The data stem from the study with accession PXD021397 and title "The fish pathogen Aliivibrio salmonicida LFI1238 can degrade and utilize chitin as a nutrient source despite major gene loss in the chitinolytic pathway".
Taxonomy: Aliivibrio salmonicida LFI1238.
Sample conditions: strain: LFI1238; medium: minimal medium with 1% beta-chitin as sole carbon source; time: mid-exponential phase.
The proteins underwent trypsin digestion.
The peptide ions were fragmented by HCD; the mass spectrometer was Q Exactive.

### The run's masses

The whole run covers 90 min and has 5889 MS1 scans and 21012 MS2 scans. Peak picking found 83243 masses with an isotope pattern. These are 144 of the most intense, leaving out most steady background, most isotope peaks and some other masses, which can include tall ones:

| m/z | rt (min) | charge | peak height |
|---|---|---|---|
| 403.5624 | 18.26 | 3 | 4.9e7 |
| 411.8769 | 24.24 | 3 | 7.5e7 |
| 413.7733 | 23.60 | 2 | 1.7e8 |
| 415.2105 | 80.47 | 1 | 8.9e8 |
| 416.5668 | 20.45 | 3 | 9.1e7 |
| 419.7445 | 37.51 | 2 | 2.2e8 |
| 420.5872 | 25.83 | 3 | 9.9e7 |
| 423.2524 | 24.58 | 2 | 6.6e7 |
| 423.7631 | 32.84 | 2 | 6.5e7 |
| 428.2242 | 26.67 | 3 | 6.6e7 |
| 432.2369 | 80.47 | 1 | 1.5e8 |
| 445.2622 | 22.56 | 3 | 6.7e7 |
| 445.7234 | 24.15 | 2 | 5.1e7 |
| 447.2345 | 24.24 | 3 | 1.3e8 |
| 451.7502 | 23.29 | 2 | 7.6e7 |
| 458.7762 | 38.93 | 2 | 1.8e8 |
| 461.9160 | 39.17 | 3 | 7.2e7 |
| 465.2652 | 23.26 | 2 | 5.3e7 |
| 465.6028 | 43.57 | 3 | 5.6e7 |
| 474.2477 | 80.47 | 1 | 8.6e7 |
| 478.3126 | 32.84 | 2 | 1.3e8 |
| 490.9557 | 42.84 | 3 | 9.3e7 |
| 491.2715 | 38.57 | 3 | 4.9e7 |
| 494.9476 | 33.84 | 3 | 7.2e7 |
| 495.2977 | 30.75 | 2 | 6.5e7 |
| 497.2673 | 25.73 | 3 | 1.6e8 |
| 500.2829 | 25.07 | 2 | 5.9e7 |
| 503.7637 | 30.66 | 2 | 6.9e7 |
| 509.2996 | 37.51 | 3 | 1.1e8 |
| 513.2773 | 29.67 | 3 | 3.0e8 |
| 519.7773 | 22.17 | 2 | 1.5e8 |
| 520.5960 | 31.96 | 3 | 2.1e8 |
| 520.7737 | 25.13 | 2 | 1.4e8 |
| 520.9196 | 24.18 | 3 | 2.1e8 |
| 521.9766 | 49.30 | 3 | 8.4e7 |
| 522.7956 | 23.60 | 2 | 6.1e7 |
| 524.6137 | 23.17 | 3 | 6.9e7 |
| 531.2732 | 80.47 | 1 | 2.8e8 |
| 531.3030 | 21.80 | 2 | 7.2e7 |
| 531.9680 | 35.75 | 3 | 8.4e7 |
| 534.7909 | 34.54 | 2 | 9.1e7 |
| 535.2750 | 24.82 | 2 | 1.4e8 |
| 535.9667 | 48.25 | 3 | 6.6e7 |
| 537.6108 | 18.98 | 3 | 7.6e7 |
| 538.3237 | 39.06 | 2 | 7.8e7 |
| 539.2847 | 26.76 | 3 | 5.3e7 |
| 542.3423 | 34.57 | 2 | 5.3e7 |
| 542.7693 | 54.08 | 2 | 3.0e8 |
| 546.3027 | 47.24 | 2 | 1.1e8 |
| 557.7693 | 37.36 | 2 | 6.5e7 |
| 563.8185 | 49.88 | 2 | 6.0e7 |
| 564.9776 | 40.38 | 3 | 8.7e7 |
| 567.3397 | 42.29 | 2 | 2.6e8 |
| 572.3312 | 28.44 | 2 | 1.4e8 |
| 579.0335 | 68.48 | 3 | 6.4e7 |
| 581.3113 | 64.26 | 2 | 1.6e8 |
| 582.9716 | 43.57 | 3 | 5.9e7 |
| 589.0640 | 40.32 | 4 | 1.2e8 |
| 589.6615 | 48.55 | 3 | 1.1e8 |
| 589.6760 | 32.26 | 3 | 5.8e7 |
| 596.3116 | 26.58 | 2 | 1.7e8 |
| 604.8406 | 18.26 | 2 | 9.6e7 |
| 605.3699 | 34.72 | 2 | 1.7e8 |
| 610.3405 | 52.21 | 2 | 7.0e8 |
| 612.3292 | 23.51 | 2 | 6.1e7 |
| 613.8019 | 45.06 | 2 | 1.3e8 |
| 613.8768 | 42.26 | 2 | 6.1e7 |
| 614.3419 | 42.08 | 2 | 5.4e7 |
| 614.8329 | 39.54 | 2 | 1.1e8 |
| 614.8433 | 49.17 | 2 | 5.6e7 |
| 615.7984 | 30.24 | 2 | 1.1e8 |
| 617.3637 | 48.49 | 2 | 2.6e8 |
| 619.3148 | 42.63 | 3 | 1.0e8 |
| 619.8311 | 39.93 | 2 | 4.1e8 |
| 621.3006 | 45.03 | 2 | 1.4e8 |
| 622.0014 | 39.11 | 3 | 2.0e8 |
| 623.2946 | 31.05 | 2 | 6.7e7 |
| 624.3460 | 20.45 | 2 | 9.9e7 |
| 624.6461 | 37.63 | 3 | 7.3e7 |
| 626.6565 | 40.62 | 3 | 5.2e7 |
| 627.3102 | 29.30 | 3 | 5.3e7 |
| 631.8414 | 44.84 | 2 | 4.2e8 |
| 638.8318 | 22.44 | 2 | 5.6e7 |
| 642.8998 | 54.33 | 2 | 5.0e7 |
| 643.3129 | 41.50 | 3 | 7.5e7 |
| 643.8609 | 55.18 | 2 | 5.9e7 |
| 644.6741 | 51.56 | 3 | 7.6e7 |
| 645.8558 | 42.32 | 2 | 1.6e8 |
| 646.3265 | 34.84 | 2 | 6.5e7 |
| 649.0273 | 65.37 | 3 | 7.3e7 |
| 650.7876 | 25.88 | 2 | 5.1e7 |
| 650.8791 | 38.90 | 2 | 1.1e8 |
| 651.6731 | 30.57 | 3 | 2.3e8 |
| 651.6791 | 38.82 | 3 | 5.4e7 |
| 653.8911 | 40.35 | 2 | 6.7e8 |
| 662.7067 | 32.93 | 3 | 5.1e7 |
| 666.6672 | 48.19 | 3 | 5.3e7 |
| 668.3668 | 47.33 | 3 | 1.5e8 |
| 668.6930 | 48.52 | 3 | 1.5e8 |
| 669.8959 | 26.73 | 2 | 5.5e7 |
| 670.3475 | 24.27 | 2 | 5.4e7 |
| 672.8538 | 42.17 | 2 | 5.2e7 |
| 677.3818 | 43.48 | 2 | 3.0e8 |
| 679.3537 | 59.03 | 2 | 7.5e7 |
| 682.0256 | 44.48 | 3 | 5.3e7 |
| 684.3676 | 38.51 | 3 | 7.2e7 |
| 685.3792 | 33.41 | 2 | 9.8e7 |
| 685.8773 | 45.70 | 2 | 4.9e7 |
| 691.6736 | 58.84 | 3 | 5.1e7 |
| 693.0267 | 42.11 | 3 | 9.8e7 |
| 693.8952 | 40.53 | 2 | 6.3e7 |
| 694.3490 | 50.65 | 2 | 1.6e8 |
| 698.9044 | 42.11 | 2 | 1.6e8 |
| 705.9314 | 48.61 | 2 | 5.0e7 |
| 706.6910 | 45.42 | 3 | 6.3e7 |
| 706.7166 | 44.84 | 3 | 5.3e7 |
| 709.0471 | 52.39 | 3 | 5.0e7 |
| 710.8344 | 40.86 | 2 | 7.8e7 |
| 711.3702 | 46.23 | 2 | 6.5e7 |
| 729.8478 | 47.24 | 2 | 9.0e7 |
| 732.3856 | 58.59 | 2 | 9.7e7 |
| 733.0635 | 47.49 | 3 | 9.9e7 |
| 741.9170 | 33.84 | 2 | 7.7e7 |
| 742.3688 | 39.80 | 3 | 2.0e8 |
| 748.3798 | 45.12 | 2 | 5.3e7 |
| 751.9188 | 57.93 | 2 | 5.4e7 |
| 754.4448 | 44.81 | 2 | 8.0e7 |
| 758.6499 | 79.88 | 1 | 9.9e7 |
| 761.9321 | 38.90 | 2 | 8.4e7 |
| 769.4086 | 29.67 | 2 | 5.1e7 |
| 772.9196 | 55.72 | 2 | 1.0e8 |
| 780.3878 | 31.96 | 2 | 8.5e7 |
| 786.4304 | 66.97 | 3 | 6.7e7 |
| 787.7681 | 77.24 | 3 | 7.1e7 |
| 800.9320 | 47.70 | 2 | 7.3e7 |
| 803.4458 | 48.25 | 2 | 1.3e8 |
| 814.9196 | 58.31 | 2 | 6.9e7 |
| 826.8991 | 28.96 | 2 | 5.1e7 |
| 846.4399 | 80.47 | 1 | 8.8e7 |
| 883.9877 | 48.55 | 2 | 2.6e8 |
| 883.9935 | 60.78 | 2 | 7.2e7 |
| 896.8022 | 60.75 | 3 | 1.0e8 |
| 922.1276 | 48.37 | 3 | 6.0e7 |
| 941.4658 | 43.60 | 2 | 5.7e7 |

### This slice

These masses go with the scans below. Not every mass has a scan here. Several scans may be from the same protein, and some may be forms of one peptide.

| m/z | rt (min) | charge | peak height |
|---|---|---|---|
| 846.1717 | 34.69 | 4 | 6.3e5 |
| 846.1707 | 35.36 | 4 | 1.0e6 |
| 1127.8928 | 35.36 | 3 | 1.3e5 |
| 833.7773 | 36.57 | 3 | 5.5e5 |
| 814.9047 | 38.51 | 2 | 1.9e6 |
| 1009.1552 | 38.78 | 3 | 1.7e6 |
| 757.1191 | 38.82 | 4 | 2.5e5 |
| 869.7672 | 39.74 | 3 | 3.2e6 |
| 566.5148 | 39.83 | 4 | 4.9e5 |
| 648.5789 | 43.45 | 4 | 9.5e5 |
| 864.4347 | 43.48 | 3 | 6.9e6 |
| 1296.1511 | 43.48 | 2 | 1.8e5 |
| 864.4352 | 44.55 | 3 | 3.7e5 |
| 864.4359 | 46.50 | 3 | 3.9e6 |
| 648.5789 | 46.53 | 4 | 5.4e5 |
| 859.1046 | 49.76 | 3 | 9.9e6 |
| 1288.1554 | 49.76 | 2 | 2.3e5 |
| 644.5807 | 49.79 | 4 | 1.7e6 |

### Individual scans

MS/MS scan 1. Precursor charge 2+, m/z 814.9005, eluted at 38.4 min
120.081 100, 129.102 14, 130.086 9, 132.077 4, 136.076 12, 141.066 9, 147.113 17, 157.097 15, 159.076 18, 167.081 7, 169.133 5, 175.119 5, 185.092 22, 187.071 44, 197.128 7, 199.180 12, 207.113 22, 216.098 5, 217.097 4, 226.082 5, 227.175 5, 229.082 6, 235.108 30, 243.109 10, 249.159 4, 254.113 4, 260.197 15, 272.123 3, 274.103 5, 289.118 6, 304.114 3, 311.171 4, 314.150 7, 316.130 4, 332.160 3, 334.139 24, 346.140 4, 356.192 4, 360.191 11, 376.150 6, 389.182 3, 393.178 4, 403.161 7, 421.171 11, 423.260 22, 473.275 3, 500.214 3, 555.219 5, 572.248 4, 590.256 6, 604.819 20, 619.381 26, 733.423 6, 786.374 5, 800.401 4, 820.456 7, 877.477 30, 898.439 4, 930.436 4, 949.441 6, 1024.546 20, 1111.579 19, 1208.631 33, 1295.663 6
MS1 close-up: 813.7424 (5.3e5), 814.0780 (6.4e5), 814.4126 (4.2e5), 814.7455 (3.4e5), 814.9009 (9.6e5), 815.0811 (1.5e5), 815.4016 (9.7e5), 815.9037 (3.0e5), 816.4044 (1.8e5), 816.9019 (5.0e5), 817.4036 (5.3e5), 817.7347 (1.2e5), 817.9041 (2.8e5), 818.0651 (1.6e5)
Best hit: GEFSPSFGSNPVYLK
Certainty: 0.99
From: GlcNAc-binding protein A (gbpA, B6EQB6)
Annotated peaks:
mz,ion
120.081,imm. F
129.102,y1-H2O
130.086,y1-NH3
136.076,imm. Y
147.113,y1
157.097,internal SP-CO
159.076,a2
167.081,internal SP-H2O
169.133,internal PV-CO
185.092,internal SP
187.071,b2
197.128,internal PV
207.113,internal FS-CO
217.097,internal FS-H2O
235.108,internal FS
254.113,internal SPS-H2O
260.197,y2
272.123,internal SPS
311.171,internal NPV
314.150,internal FSP-H2O
316.130,b3-H2O
332.160,internal FSP
334.139,b3
360.191,internal PVY
389.182,internal PSFG
393.178,a4
403.161,b4-H2O
421.171,b4
423.260,y3
473.275,internal PVYL
500.214,b5-H2O
590.256,internal PSFGSN
604.819,y11²⁺
619.381,y5
733.423,y6
820.456,y7
877.477,y8
1024.546,y9
1111.579,y10
1208.631,y11
1295.663,y12

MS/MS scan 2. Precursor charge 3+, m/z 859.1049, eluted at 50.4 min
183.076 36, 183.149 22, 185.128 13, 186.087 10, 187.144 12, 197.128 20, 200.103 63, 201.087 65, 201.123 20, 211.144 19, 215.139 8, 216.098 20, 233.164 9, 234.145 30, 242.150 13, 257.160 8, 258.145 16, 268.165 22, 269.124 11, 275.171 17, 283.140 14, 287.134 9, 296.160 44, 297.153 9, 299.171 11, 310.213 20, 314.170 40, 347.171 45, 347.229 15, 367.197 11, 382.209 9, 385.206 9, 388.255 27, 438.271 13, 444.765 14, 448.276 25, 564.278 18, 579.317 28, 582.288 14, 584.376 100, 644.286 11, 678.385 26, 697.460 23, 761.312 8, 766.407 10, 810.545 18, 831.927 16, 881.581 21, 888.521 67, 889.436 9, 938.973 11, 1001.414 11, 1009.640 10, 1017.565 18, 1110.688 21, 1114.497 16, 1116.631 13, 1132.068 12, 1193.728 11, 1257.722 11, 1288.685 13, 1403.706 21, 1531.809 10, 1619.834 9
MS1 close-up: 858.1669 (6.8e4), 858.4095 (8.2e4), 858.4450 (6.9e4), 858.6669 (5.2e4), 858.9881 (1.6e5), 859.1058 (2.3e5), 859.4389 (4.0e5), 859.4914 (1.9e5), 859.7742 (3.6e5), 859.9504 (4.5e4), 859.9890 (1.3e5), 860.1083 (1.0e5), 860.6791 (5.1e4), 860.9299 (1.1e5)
Best hit: EALANTVVDMKDGDVEPIVMTLSK
Certainty: 0.99
From: GlcNAc-binding protein A (gbpA, B6EQB6)
Annotated peaks:
mz,ion
183.076,b2-H2O
183.149,internal PI-CO
185.128,internal AL
186.087,internal AN
187.144,internal TL-CO
197.128,internal TL-H2O
201.087,b2
201.123,internal TV
211.144,internal PI
215.139,internal TL
216.098,internal NT
234.145,y2
269.124,internal ANT-H2O
287.134,internal ANT
296.160,b3-H2O
299.171,internal LAN
310.213,internal PIV
314.170,b3
347.229,y3
367.197,b4-H2O
385.206,b4
444.765,y8²⁺
448.276,y4
579.317,y5
582.288,b6-H2O
678.385,y6
766.407,y14²⁺
831.927,y15²⁺
888.521,y8
889.436,y16²⁺
938.973,y17²⁺
1017.565,y9
1116.631,y10
1288.685,y12
1403.706,y13
1531.809,y14

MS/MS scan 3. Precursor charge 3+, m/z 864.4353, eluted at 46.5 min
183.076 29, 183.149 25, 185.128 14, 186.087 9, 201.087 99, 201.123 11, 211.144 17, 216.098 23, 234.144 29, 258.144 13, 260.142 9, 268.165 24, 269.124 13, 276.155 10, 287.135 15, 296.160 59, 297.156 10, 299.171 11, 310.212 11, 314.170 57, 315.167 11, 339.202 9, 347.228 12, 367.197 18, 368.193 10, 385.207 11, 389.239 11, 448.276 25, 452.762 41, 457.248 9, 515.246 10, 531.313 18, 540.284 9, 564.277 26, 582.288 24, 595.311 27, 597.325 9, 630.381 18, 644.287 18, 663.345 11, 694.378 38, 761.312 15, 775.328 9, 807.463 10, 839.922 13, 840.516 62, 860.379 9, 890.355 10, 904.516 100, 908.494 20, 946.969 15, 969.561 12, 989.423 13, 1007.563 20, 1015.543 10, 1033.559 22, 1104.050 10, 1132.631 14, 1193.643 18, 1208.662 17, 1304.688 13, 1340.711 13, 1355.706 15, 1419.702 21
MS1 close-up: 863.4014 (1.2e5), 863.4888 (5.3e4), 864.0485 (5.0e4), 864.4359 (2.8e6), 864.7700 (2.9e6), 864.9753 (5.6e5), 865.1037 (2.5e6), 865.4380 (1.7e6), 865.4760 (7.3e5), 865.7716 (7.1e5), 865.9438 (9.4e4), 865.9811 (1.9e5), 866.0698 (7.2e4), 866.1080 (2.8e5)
Compared with scan 2, this peptide measures about 15.99 Da heavier. Shared peaks include scan 2's b2, b3, b4, y2, y3 and y4. Shifted by that mass, divided by the ion's charge: that scan's y5 to 595.311, y6 to 694.378, y8 to 904.516, y8²⁺ to 452.762, y9 to 1033.559.
Best hit: EALANTVVDMKDGDVEPIVM[Oxidation]TLSK
Certainty: 0.99
From: GlcNAc-binding protein A (gbpA, B6EQB6)
Annotated peaks:
mz,ion
183.076,b2-H2O
183.149,internal PI-CO
185.128,internal AL
186.087,internal AN
201.087,b2
201.123,internal TV
211.144,internal PI
216.098,internal NT
234.144,y2
260.142,internal MK
269.124,internal ANT-H2O
287.135,internal ANT
296.160,b3-H2O
297.156,internal NTV-H2O
299.171,internal LAN
310.212,internal PIV
314.170,b3
315.167,internal NTV
347.228,y3
367.197,b4-H2O
385.207,b4
448.276,y4
452.762,y8²⁺
457.248,internal PIVM[Oxidation]
531.313,y5-CH4SO
582.288,b6-H2O
595.311,y5
630.381,y6-CH4SO
694.378,y6
807.463,y7
839.922,y15²⁺
840.516,y8-CH4SO
904.516,y8
946.969,y17²⁺
969.561,y9-CH4SO
1015.543,y9-H2O
1033.559,y9
1104.050,y20²⁺
1132.631,y10
1355.706,y13-CH4SO
1419.702,y13

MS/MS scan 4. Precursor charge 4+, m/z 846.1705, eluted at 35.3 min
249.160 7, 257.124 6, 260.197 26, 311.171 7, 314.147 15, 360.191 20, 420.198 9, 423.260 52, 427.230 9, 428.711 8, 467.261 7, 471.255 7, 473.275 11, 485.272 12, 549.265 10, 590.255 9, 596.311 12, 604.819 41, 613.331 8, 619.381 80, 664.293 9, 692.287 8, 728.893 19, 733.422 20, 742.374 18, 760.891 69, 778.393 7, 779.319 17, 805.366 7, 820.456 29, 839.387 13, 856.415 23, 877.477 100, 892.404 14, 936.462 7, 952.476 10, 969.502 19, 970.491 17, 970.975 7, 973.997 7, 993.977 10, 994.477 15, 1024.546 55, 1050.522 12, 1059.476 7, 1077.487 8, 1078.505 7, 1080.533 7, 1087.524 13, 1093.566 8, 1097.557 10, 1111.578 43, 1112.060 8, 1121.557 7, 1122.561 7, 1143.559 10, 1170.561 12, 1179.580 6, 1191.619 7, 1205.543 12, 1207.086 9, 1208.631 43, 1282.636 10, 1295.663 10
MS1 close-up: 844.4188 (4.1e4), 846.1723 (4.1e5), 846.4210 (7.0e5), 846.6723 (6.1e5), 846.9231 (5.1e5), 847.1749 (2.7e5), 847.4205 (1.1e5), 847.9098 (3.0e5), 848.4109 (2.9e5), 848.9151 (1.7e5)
Relative to scan 1, the neutral mass is about 1752.87 Da heavier. The peaks in common include that scan's y6, y7, y8, y9, y10, y11, y11²⁺ and y12.
Best hit: INKEQENIGAGQLN[Deamidated]DKGEFSPSFGSNPVYLK
Certainty: 0.98
From: GlcNAc-binding protein A (gbpA, B6EQB6)
Annotated peaks:
mz,ion
257.124,internal AGQ
260.197,y2
311.171,internal NPV
314.147,internal GAGQ
360.191,internal PVY
420.198,b7-NH3²⁺
423.260,y3
428.711,b7²⁺
467.261,b4-H2O
473.275,internal PVYL
485.272,b4
590.255,internal PSFGSN
604.819,y11²⁺
613.331,b5
619.381,y5
733.422,y6
742.374,b6
820.456,y7
839.387,b7-NH3
856.415,b7
877.477,y8
936.462,y17²⁺
952.476,b8-NH3
969.502,b8
993.977,y18²⁺
994.477,y18²⁺+i
1024.546,y9
1050.522,y19²⁺
1080.533,b10-NH3
1087.524,b20²⁺
1093.566,y10-H2O
1097.557,b10
1111.578,y10
1170.561,b22-H2O²⁺
1207.086,y23²⁺
1208.631,y11
1282.636,b12
1295.663,y12

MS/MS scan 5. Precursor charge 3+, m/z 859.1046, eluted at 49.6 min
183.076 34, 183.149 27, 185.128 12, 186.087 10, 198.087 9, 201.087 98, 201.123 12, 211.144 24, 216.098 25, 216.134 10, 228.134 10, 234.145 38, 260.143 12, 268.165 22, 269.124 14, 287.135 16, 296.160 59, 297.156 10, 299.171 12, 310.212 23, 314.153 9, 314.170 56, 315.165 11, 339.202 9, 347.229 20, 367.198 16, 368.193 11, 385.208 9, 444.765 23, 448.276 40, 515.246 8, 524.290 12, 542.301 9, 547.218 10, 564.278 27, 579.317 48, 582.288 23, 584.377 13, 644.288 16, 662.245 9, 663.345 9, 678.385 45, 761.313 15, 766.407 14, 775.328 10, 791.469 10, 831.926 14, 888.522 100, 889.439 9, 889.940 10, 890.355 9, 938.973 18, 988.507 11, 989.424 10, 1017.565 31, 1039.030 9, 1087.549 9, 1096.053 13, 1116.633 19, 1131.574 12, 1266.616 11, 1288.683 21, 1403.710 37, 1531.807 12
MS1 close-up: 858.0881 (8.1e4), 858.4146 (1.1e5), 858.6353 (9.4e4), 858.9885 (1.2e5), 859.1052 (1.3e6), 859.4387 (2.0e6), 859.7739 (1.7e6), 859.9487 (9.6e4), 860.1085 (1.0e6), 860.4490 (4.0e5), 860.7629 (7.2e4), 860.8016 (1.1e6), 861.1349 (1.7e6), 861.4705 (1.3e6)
The same precursor as scan 2. Shared peaks include that scan's y10, y12, y13, y14, y14²⁺, y15²⁺, y16²⁺ and y17²⁺.
Best hit: EALANTVVDMKDGDVEPIVMTLSK
Certainty: 0.99
From: GlcNAc-binding protein A (gbpA, B6EQB6)
Annotated peaks:
mz,ion
183.076,b2-H2O
183.149,internal PI-CO
185.128,internal AL
186.087,internal AN
198.087,internal NT-H2O
201.087,b2
201.123,internal TV
211.144,internal PI
216.098,internal NT
216.134,y2-H2O
234.145,y2
260.143,internal MK
269.124,internal ANT-H2O
287.135,internal ANT
296.160,b3-H2O
297.156,internal NTV-H2O
299.171,internal LAN
310.212,internal PIV
314.170,b3
315.165,internal NTV
347.229,y3
367.198,b4-H2O
385.208,b4
444.765,y8²⁺
448.276,y4
542.301,internal PIVMT
579.317,y5
582.288,b6-H2O
678.385,y6
766.407,y14²⁺
791.469,y7
831.926,y15²⁺
888.522,y8
889.439,y16²⁺
889.940,y16²⁺+i
938.973,y17²⁺
988.507,y18²⁺
1017.565,y9
1039.030,y19²⁺
1087.549,y20-NH3²⁺
1096.053,y20²⁺
1116.633,y10
1131.574,y21²⁺
1288.683,y12
1403.710,y13
1531.807,y14

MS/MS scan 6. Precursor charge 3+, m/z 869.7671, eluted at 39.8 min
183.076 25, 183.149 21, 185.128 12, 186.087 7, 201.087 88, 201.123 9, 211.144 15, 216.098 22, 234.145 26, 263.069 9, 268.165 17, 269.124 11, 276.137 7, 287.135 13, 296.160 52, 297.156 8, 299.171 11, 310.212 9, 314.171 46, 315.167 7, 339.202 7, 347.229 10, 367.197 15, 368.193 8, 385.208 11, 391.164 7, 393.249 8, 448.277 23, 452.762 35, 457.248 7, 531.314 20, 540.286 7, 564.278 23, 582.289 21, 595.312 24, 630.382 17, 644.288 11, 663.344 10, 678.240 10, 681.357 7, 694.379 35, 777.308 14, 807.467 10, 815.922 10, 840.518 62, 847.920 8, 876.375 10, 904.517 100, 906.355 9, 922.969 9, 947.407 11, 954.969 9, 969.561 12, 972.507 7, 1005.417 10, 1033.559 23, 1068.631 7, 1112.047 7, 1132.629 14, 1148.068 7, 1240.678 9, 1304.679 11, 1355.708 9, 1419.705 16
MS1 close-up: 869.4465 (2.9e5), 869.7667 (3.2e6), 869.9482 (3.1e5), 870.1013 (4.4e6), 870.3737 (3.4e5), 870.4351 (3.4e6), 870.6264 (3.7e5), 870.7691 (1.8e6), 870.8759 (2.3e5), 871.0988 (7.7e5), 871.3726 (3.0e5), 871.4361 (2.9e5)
Relative to scan 3, this peptide measures about 16.00 Da heavier. Recurring here: scan 3's y5, y6, y7, y8, y8²⁺, y9, y10 and y13. Moved by the same mass, divided by the ion's charge: that scan's y15²⁺ to 847.920, y17²⁺ to 954.969, y20²⁺ to 1112.047.
Best hit: EALANTVVDM[Oxidation]KDGDVEPIVM[Oxidation]TLSK
Certainty: 0.99
From: GlcNAc-binding protein A (gbpA, B6EQB6)
Annotated peaks:
mz,ion
183.076,b2-H2O
183.149,internal PI-CO
185.128,internal AL
186.087,internal AN
201.087,b2
201.123,internal TV
211.144,internal PI
216.098,internal NT
234.145,y2
263.069,internal DM[Oxidation]
269.124,internal ANT-H2O
276.137,internal M[Oxidation]K
287.135,internal ANT
296.160,b3-H2O
297.156,internal NTV-H2O
299.171,internal LAN
310.212,internal PIV
314.171,b3
315.167,internal NTV
347.229,y3
367.197,b4-H2O
385.208,b4
391.164,internal DM[Oxidation]K
448.277,y4
452.762,y8²⁺
457.248,internal PIVM[Oxidation]
531.314,y5-CH4SO
582.289,b6-H2O
595.312,y5
630.382,y6-CH4SO
681.357,b7-H2O
694.379,y6
807.467,y7
815.922,y15-CH4SO²⁺
840.518,y8-CH4SO
847.920,y15²⁺
904.517,y8
922.969,y17-CH4SO²⁺
954.969,y17²⁺
969.561,y9-CH4SO
1033.559,y9
1068.631,y10-CH4SO
1112.047,y20²⁺
1132.629,y10
1240.678,y12-CH4SO
1304.679,y12
1355.708,y13-CH4SO
1419.705,y13

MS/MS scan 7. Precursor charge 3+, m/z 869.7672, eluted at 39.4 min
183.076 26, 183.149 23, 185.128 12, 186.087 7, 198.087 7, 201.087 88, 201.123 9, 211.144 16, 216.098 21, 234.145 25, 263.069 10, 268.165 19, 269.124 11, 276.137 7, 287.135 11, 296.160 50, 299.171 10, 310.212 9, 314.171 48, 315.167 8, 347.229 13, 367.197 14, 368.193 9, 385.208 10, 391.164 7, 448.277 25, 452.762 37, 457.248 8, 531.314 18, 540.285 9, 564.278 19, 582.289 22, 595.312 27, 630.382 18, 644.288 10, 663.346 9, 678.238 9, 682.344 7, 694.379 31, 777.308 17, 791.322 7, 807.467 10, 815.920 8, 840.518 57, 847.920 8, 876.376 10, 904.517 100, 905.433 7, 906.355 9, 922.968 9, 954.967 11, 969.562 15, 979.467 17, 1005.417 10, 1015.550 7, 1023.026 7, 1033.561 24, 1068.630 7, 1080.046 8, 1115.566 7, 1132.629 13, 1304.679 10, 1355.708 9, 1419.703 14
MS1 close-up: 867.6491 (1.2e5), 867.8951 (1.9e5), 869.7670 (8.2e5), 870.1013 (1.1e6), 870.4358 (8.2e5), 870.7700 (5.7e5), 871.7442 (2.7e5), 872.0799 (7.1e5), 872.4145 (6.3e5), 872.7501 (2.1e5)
The same precursor as scan 6 and at about the same time. The peaks in common include that scan's y8, y8²⁺, y9, y10, y12, y13, y15²⁺ and y17²⁺.
Best hit: EALANTVVDM[Oxidation]KDGDVEPIVM[Oxidation]TLSK
Certainty: 0.99
From: GlcNAc-binding protein A (gbpA, B6EQB6)
Annotated peaks:
mz,ion
183.076,b2-H2O
183.149,internal PI-CO
185.128,internal AL
186.087,internal AN
198.087,internal NT-H2O
201.087,b2
201.123,internal TV
211.144,internal PI
216.098,internal NT
234.145,y2
263.069,internal DM[Oxidation]
269.124,internal ANT-H2O
276.137,internal M[Oxidation]K
287.135,internal ANT
296.160,b3-H2O
299.171,internal LAN
310.212,internal PIV
314.171,b3
315.167,internal NTV
347.229,y3
367.197,b4-H2O
385.208,b4
391.164,internal DM[Oxidation]K
448.277,y4
452.762,y8²⁺
457.248,internal PIVM[Oxidation]
531.314,y5-CH4SO
582.289,b6-H2O
595.312,y5
630.382,y6-CH4SO
682.344,b7-NH3
694.379,y6
807.467,y7
815.920,y15-CH4SO²⁺
840.518,y8-CH4SO
847.920,y15²⁺
904.517,y8
905.433,y16²⁺
922.968,y17-CH4SO²⁺
954.967,y17²⁺
969.562,y9-CH4SO
1015.550,y9-H2O
1033.561,y9
1068.630,y10-CH4SO
1132.629,y10
1304.679,y12
1355.708,y13-CH4SO
1419.703,y13

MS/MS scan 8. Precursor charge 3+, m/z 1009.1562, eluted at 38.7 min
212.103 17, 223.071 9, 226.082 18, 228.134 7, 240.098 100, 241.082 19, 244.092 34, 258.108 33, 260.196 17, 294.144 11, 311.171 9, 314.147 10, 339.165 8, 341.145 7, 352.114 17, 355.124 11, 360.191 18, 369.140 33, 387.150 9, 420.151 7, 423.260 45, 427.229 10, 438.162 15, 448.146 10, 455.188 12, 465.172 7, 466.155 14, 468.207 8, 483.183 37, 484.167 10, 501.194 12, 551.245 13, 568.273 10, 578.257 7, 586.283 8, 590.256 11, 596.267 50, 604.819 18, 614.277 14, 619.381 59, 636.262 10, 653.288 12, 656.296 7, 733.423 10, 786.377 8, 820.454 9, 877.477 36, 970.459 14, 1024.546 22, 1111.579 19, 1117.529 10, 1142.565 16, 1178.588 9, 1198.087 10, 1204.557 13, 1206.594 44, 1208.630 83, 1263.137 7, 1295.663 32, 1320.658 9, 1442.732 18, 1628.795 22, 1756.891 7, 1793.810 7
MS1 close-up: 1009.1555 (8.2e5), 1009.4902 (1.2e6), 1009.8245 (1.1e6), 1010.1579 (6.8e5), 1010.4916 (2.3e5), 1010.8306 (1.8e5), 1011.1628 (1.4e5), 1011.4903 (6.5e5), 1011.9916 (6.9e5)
Compared with scan 1, this peptide measures about 1396.66 Da heavier. Recurring here: scan 1's y6, y7, y8, y9, y10, y11, y11²⁺ and y12.
Best hit: EQENIGAGQLNDKGEFSPSFGSNPVYLK
Certainty: 0.99
From: GlcNAc-binding protein A (gbpA, B6EQB6)
Annotated peaks:
mz,ion
212.103,internal NP
226.082,internal EN-H2O
228.134,internal NI
240.098,b2-H2O
241.082,b2-NH3
244.092,internal EN
258.108,b2
260.196,y2
311.171,internal NPV
314.147,internal GAGQ
360.191,internal PVY
369.140,b3-H2O
387.150,b3
423.260,y3
483.183,b4-H2O
484.167,b4-NH3
501.194,b4
586.283,a5
590.256,internal PSFGSN
596.267,b5-H2O
604.819,y11²⁺
614.277,b5
619.381,y5
653.288,b6-H2O
733.423,y6
820.454,y7
877.477,y8
1024.546,y9
1111.579,y10
1142.565,y21²⁺
1198.087,y23-NH3²⁺
1206.594,y23²⁺
1208.630,y11
1263.137,y24²⁺
1295.663,y12
1442.732,y13
1628.795,y15
1756.891,y16

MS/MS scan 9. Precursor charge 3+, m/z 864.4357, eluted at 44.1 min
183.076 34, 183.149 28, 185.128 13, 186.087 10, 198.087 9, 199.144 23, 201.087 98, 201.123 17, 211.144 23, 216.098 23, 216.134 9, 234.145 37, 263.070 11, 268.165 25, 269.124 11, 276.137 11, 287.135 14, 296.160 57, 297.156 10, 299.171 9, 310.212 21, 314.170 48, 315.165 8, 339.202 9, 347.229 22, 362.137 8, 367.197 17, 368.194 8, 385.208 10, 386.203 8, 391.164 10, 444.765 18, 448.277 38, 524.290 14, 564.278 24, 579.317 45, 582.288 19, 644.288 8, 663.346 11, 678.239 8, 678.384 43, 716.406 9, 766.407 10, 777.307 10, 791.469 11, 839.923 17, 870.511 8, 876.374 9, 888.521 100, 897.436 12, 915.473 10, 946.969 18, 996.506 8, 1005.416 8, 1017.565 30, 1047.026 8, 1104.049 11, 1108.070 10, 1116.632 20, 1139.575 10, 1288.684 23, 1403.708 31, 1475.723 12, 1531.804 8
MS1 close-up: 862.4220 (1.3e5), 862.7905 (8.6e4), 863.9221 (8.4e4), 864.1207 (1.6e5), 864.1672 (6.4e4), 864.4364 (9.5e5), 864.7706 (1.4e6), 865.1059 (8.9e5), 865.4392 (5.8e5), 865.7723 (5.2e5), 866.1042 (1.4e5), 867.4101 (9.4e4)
Same precursor as scan 3, but 2 min earlier. A modification may sit on another residue here, which would move the fragments between the two sites. Recurring here: scan 3's b3, b4, y2, y3, y4, y15²⁺, y17²⁺ and y20²⁺.
Best hit: EALANTVVDM[Oxidation]KDGDVEPIVMTLSK
Certainty: 0.99
From: GlcNAc-binding protein A (gbpA, B6EQB6)
Annotated peaks:
mz,ion
183.076,b2-H2O
183.149,internal PI-CO
185.128,internal AL
186.087,internal AN
198.087,internal NT-H2O
199.144,internal VV
201.087,b2
201.123,internal TV
211.144,internal PI
216.098,internal NT
216.134,y2-H2O
234.145,y2
263.070,internal DM[Oxidation]
269.124,internal ANT-H2O
276.137,internal M[Oxidation]K
287.135,internal ANT
296.160,b3-H2O
297.156,internal NTV-H2O
299.171,internal LAN
310.212,internal PIV
314.170,b3
315.165,internal NTV
347.229,y3
362.137,internal VDM[Oxidation]
367.197,b4-H2O
385.208,b4
386.203,internal ANTV
391.164,internal DM[Oxidation]K
444.765,y8²⁺
448.277,y4
579.317,y5
582.288,b6-H2O
678.384,y6
766.407,y14²⁺
791.469,y7
839.923,y15²⁺
870.511,y8-H2O
888.521,y8
897.436,y16²⁺
946.969,y17²⁺
996.506,y18²⁺
1017.565,y9
1047.026,y19²⁺
1104.049,y20²⁺
1116.632,y10
1139.575,y21²⁺
1288.684,y12
1403.708,y13
1531.804,y14

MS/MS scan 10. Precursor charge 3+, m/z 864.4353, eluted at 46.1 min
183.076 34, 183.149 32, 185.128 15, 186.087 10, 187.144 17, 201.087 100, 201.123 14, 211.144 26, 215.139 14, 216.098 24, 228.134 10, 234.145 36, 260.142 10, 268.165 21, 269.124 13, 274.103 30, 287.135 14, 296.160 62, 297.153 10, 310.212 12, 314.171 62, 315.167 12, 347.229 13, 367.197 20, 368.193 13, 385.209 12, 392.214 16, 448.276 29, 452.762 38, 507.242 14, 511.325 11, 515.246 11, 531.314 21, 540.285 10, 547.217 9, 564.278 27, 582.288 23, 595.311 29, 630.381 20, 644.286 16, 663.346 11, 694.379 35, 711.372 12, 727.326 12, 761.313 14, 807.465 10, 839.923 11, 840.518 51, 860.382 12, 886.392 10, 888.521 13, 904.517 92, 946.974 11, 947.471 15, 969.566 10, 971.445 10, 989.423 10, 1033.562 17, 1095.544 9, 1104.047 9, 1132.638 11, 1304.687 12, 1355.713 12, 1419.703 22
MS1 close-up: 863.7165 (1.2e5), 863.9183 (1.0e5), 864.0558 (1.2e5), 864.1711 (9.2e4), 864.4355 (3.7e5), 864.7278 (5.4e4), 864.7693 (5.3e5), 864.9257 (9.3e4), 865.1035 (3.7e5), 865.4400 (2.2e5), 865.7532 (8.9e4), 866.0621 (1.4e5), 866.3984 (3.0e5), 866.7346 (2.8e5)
Same precursor as scan 3 and at about the same time. The peaks in common include scan 3's y8, y8²⁺, y9, y10, y13, y15²⁺, y17²⁺ and y20²⁺.
Best hit: EALANTVVDMKDGDVEPIVM[Oxidation]TLSK
Certainty: 0.99
From: GlcNAc-binding protein A (gbpA, B6EQB6)
Annotated peaks:
mz,ion
183.076,b2-H2O
183.149,internal PI-CO
185.128,internal AL
186.087,internal AN
187.144,internal TL-CO
201.087,b2
201.123,internal TV
211.144,internal PI
215.139,internal TL
216.098,internal NT
234.145,y2
260.142,internal MK
269.124,internal ANT-H2O
287.135,internal ANT
296.160,b3-H2O
297.153,internal NTV-H2O
310.212,internal PIV
314.171,b3
315.167,internal NTV
347.229,y3
367.197,b4-H2O
385.209,b4
448.276,y4
452.762,y8²⁺
531.314,y5-CH4SO
582.288,b6-H2O
595.311,y5
630.381,y6-CH4SO
694.379,y6
807.465,y7
839.923,y15²⁺
840.518,y8-CH4SO
904.517,y8
946.974,y17²⁺
947.471,y17²⁺+i
969.566,y9-CH4SO
1033.562,y9
1095.544,y20-NH3²⁺
1104.047,y20²⁺
1132.638,y10
1304.687,y12
1355.713,y13-CH4SO
1419.703,y13

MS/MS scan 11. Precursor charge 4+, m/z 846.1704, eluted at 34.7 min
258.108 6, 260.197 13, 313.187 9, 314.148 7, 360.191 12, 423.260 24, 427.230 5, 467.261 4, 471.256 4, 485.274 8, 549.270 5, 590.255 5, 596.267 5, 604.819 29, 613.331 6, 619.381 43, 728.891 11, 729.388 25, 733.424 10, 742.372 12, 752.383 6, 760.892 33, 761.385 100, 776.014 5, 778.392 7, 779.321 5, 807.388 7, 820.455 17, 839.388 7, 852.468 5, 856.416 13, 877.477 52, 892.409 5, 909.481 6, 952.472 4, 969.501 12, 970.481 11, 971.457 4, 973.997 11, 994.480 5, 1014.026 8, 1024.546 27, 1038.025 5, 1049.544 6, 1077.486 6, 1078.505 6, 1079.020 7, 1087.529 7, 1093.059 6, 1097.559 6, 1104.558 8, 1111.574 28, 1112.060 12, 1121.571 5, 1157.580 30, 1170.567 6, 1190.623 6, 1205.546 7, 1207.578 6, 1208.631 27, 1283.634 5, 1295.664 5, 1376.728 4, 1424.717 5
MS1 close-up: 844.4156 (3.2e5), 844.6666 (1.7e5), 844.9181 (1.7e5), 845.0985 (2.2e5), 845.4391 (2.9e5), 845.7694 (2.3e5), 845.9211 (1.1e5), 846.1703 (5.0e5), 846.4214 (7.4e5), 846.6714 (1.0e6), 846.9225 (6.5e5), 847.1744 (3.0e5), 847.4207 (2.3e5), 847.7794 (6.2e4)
Same precursor as scan 4. A modification may sit on another residue here, which would move the fragments between the two sites. Recurring here: scan 4's y6, y7, y8, y9, y10, y11, y11²⁺ and y12.
Best hit: INKEQENIGAGQ[Deamidated]LNDKGEFSPSFGSNPVYLK
Certainty: 0.60
Could also be: INKEQENIGAGQLN[Deamidated]DKGEFSPSFGSNPVYLK (prob. 0.35)
Same sequence; the site is what is uncertain.
From: GlcNAc-binding protein A (gbpA, B6EQB6)
Annotated peaks (best match):
mz,ion
258.108,internal EQ
260.197,y2
360.191,internal PVY
423.260,y3
467.261,b4-H2O
471.256,internal LNDK
485.274,b4
590.255,internal PSFGSN
604.819,y11²⁺
613.331,b5
619.381,y5
733.424,y6
742.372,b6
820.455,y7
839.388,b7-NH3
856.416,b7
877.477,y8
952.472,b8-NH3
969.501,b8
1024.546,y9
1087.529,b20²⁺
1097.559,b10
1111.574,y10
1170.567,b22-H2O²⁺
1190.623,y11-H2O
1208.631,y11
1283.634,b12
1295.664,y12
1424.717,y13-H2O

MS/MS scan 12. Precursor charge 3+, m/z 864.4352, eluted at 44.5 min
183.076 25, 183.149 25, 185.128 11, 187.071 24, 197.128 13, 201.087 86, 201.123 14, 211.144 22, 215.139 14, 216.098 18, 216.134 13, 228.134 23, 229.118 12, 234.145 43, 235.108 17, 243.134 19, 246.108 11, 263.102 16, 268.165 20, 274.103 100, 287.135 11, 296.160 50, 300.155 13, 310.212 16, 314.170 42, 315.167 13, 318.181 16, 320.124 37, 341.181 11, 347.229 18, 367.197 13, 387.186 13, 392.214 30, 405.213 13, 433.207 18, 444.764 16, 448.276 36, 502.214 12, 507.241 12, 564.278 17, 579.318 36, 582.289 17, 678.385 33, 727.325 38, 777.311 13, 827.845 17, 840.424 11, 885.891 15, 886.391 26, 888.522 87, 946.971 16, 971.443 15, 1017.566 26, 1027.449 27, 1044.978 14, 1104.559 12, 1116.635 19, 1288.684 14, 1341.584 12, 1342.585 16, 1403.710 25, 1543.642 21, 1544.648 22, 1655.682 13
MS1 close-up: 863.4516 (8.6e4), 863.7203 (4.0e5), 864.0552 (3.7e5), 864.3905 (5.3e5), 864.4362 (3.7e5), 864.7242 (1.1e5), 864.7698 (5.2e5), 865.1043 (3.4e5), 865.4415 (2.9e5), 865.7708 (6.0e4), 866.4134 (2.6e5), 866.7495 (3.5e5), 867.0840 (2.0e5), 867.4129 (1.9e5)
The same precursor as scan 3, but 2 min earlier. A modification may sit on another residue here, which would move the fragments between the two sites. Shared peaks include that scan's b2, b3, y2, y3, y4 and y17²⁺.
Best hit: EALANTVVDM[Oxidation]KDGDVEPIVMTLSK
Certainty: 0.99
From: GlcNAc-binding protein A (gbpA, B6EQB6)
Annotated peaks:
mz,ion
183.076,b2-H2O
183.149,internal PI-CO
185.128,internal AL
197.128,internal TL-H2O
201.087,b2
201.123,internal TV
211.144,internal PI
215.139,internal TL
216.098,internal NT
216.134,y2-H2O
229.118,internal VE
234.145,y2
287.135,internal ANT
296.160,b3-H2O
310.212,internal PIV
314.170,b3
315.167,internal NTV
347.229,y3
367.197,b4-H2O
444.764,y8²⁺
448.276,y4
579.318,y5
582.289,b6-H2O
678.385,y6
888.522,y8
946.971,y17²⁺
1017.566,y9
1116.635,y10
1288.684,y12
1403.710,y13

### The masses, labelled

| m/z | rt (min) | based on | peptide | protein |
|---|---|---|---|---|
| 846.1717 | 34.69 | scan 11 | INKEQENIGAGQ[Deamidated]LNDKGEFSPSFGSNPVYLK (site uncertain) | gbpA |
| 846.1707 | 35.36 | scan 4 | INKEQENIGAGQLN[Deamidated]DKGEFSPSFGSNPVYLK | gbpA |
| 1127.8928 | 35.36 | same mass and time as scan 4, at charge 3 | INKEQENIGAGQLN[Deamidated]DKGEFSPSFGSNPVYLK | gbpA |
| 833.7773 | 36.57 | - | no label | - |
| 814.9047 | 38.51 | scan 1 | GEFSPSFGSNPVYLK | gbpA |
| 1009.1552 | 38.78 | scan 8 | EQENIGAGQLNDKGEFSPSFGSNPVYLK | gbpA |
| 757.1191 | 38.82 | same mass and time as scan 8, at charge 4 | EQENIGAGQLNDKGEFSPSFGSNPVYLK | gbpA |
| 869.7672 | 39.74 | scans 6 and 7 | EALANTVVDM[Oxidation]KDGDVEPIVM[Oxidation]TLSK | gbpA |
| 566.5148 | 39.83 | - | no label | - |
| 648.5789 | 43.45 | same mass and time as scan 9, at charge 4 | EALANTVVDM[Oxidation]KDGDVEPIVMTLSK | gbpA |
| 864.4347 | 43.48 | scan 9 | EALANTVVDM[Oxidation]KDGDVEPIVMTLSK | gbpA |
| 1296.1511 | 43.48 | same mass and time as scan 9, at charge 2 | EALANTVVDM[Oxidation]KDGDVEPIVMTLSK | gbpA |
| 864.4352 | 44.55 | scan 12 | EALANTVVDM[Oxidation]KDGDVEPIVMTLSK | gbpA |
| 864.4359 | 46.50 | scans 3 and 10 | EALANTVVDMKDGDVEPIVM[Oxidation]TLSK | gbpA |
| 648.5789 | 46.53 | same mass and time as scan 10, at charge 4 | EALANTVVDMKDGDVEPIVM[Oxidation]TLSK | gbpA |
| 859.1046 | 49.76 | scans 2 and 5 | EALANTVVDMKDGDVEPIVMTLSK | gbpA |
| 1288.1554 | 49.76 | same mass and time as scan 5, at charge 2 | EALANTVVDMKDGDVEPIVMTLSK | gbpA |
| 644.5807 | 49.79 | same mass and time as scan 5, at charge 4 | EALANTVVDMKDGDVEPIVMTLSK | gbpA |

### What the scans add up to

- Scans 1, 2, 3, 4, 5, 6, 7, 8, 9, 10, 11 and 12: 4 peptides of GlcNAc-binding protein A (gbpA, B6EQB6). These scans cover residues 273-303 and 366-389 of its 491 residues.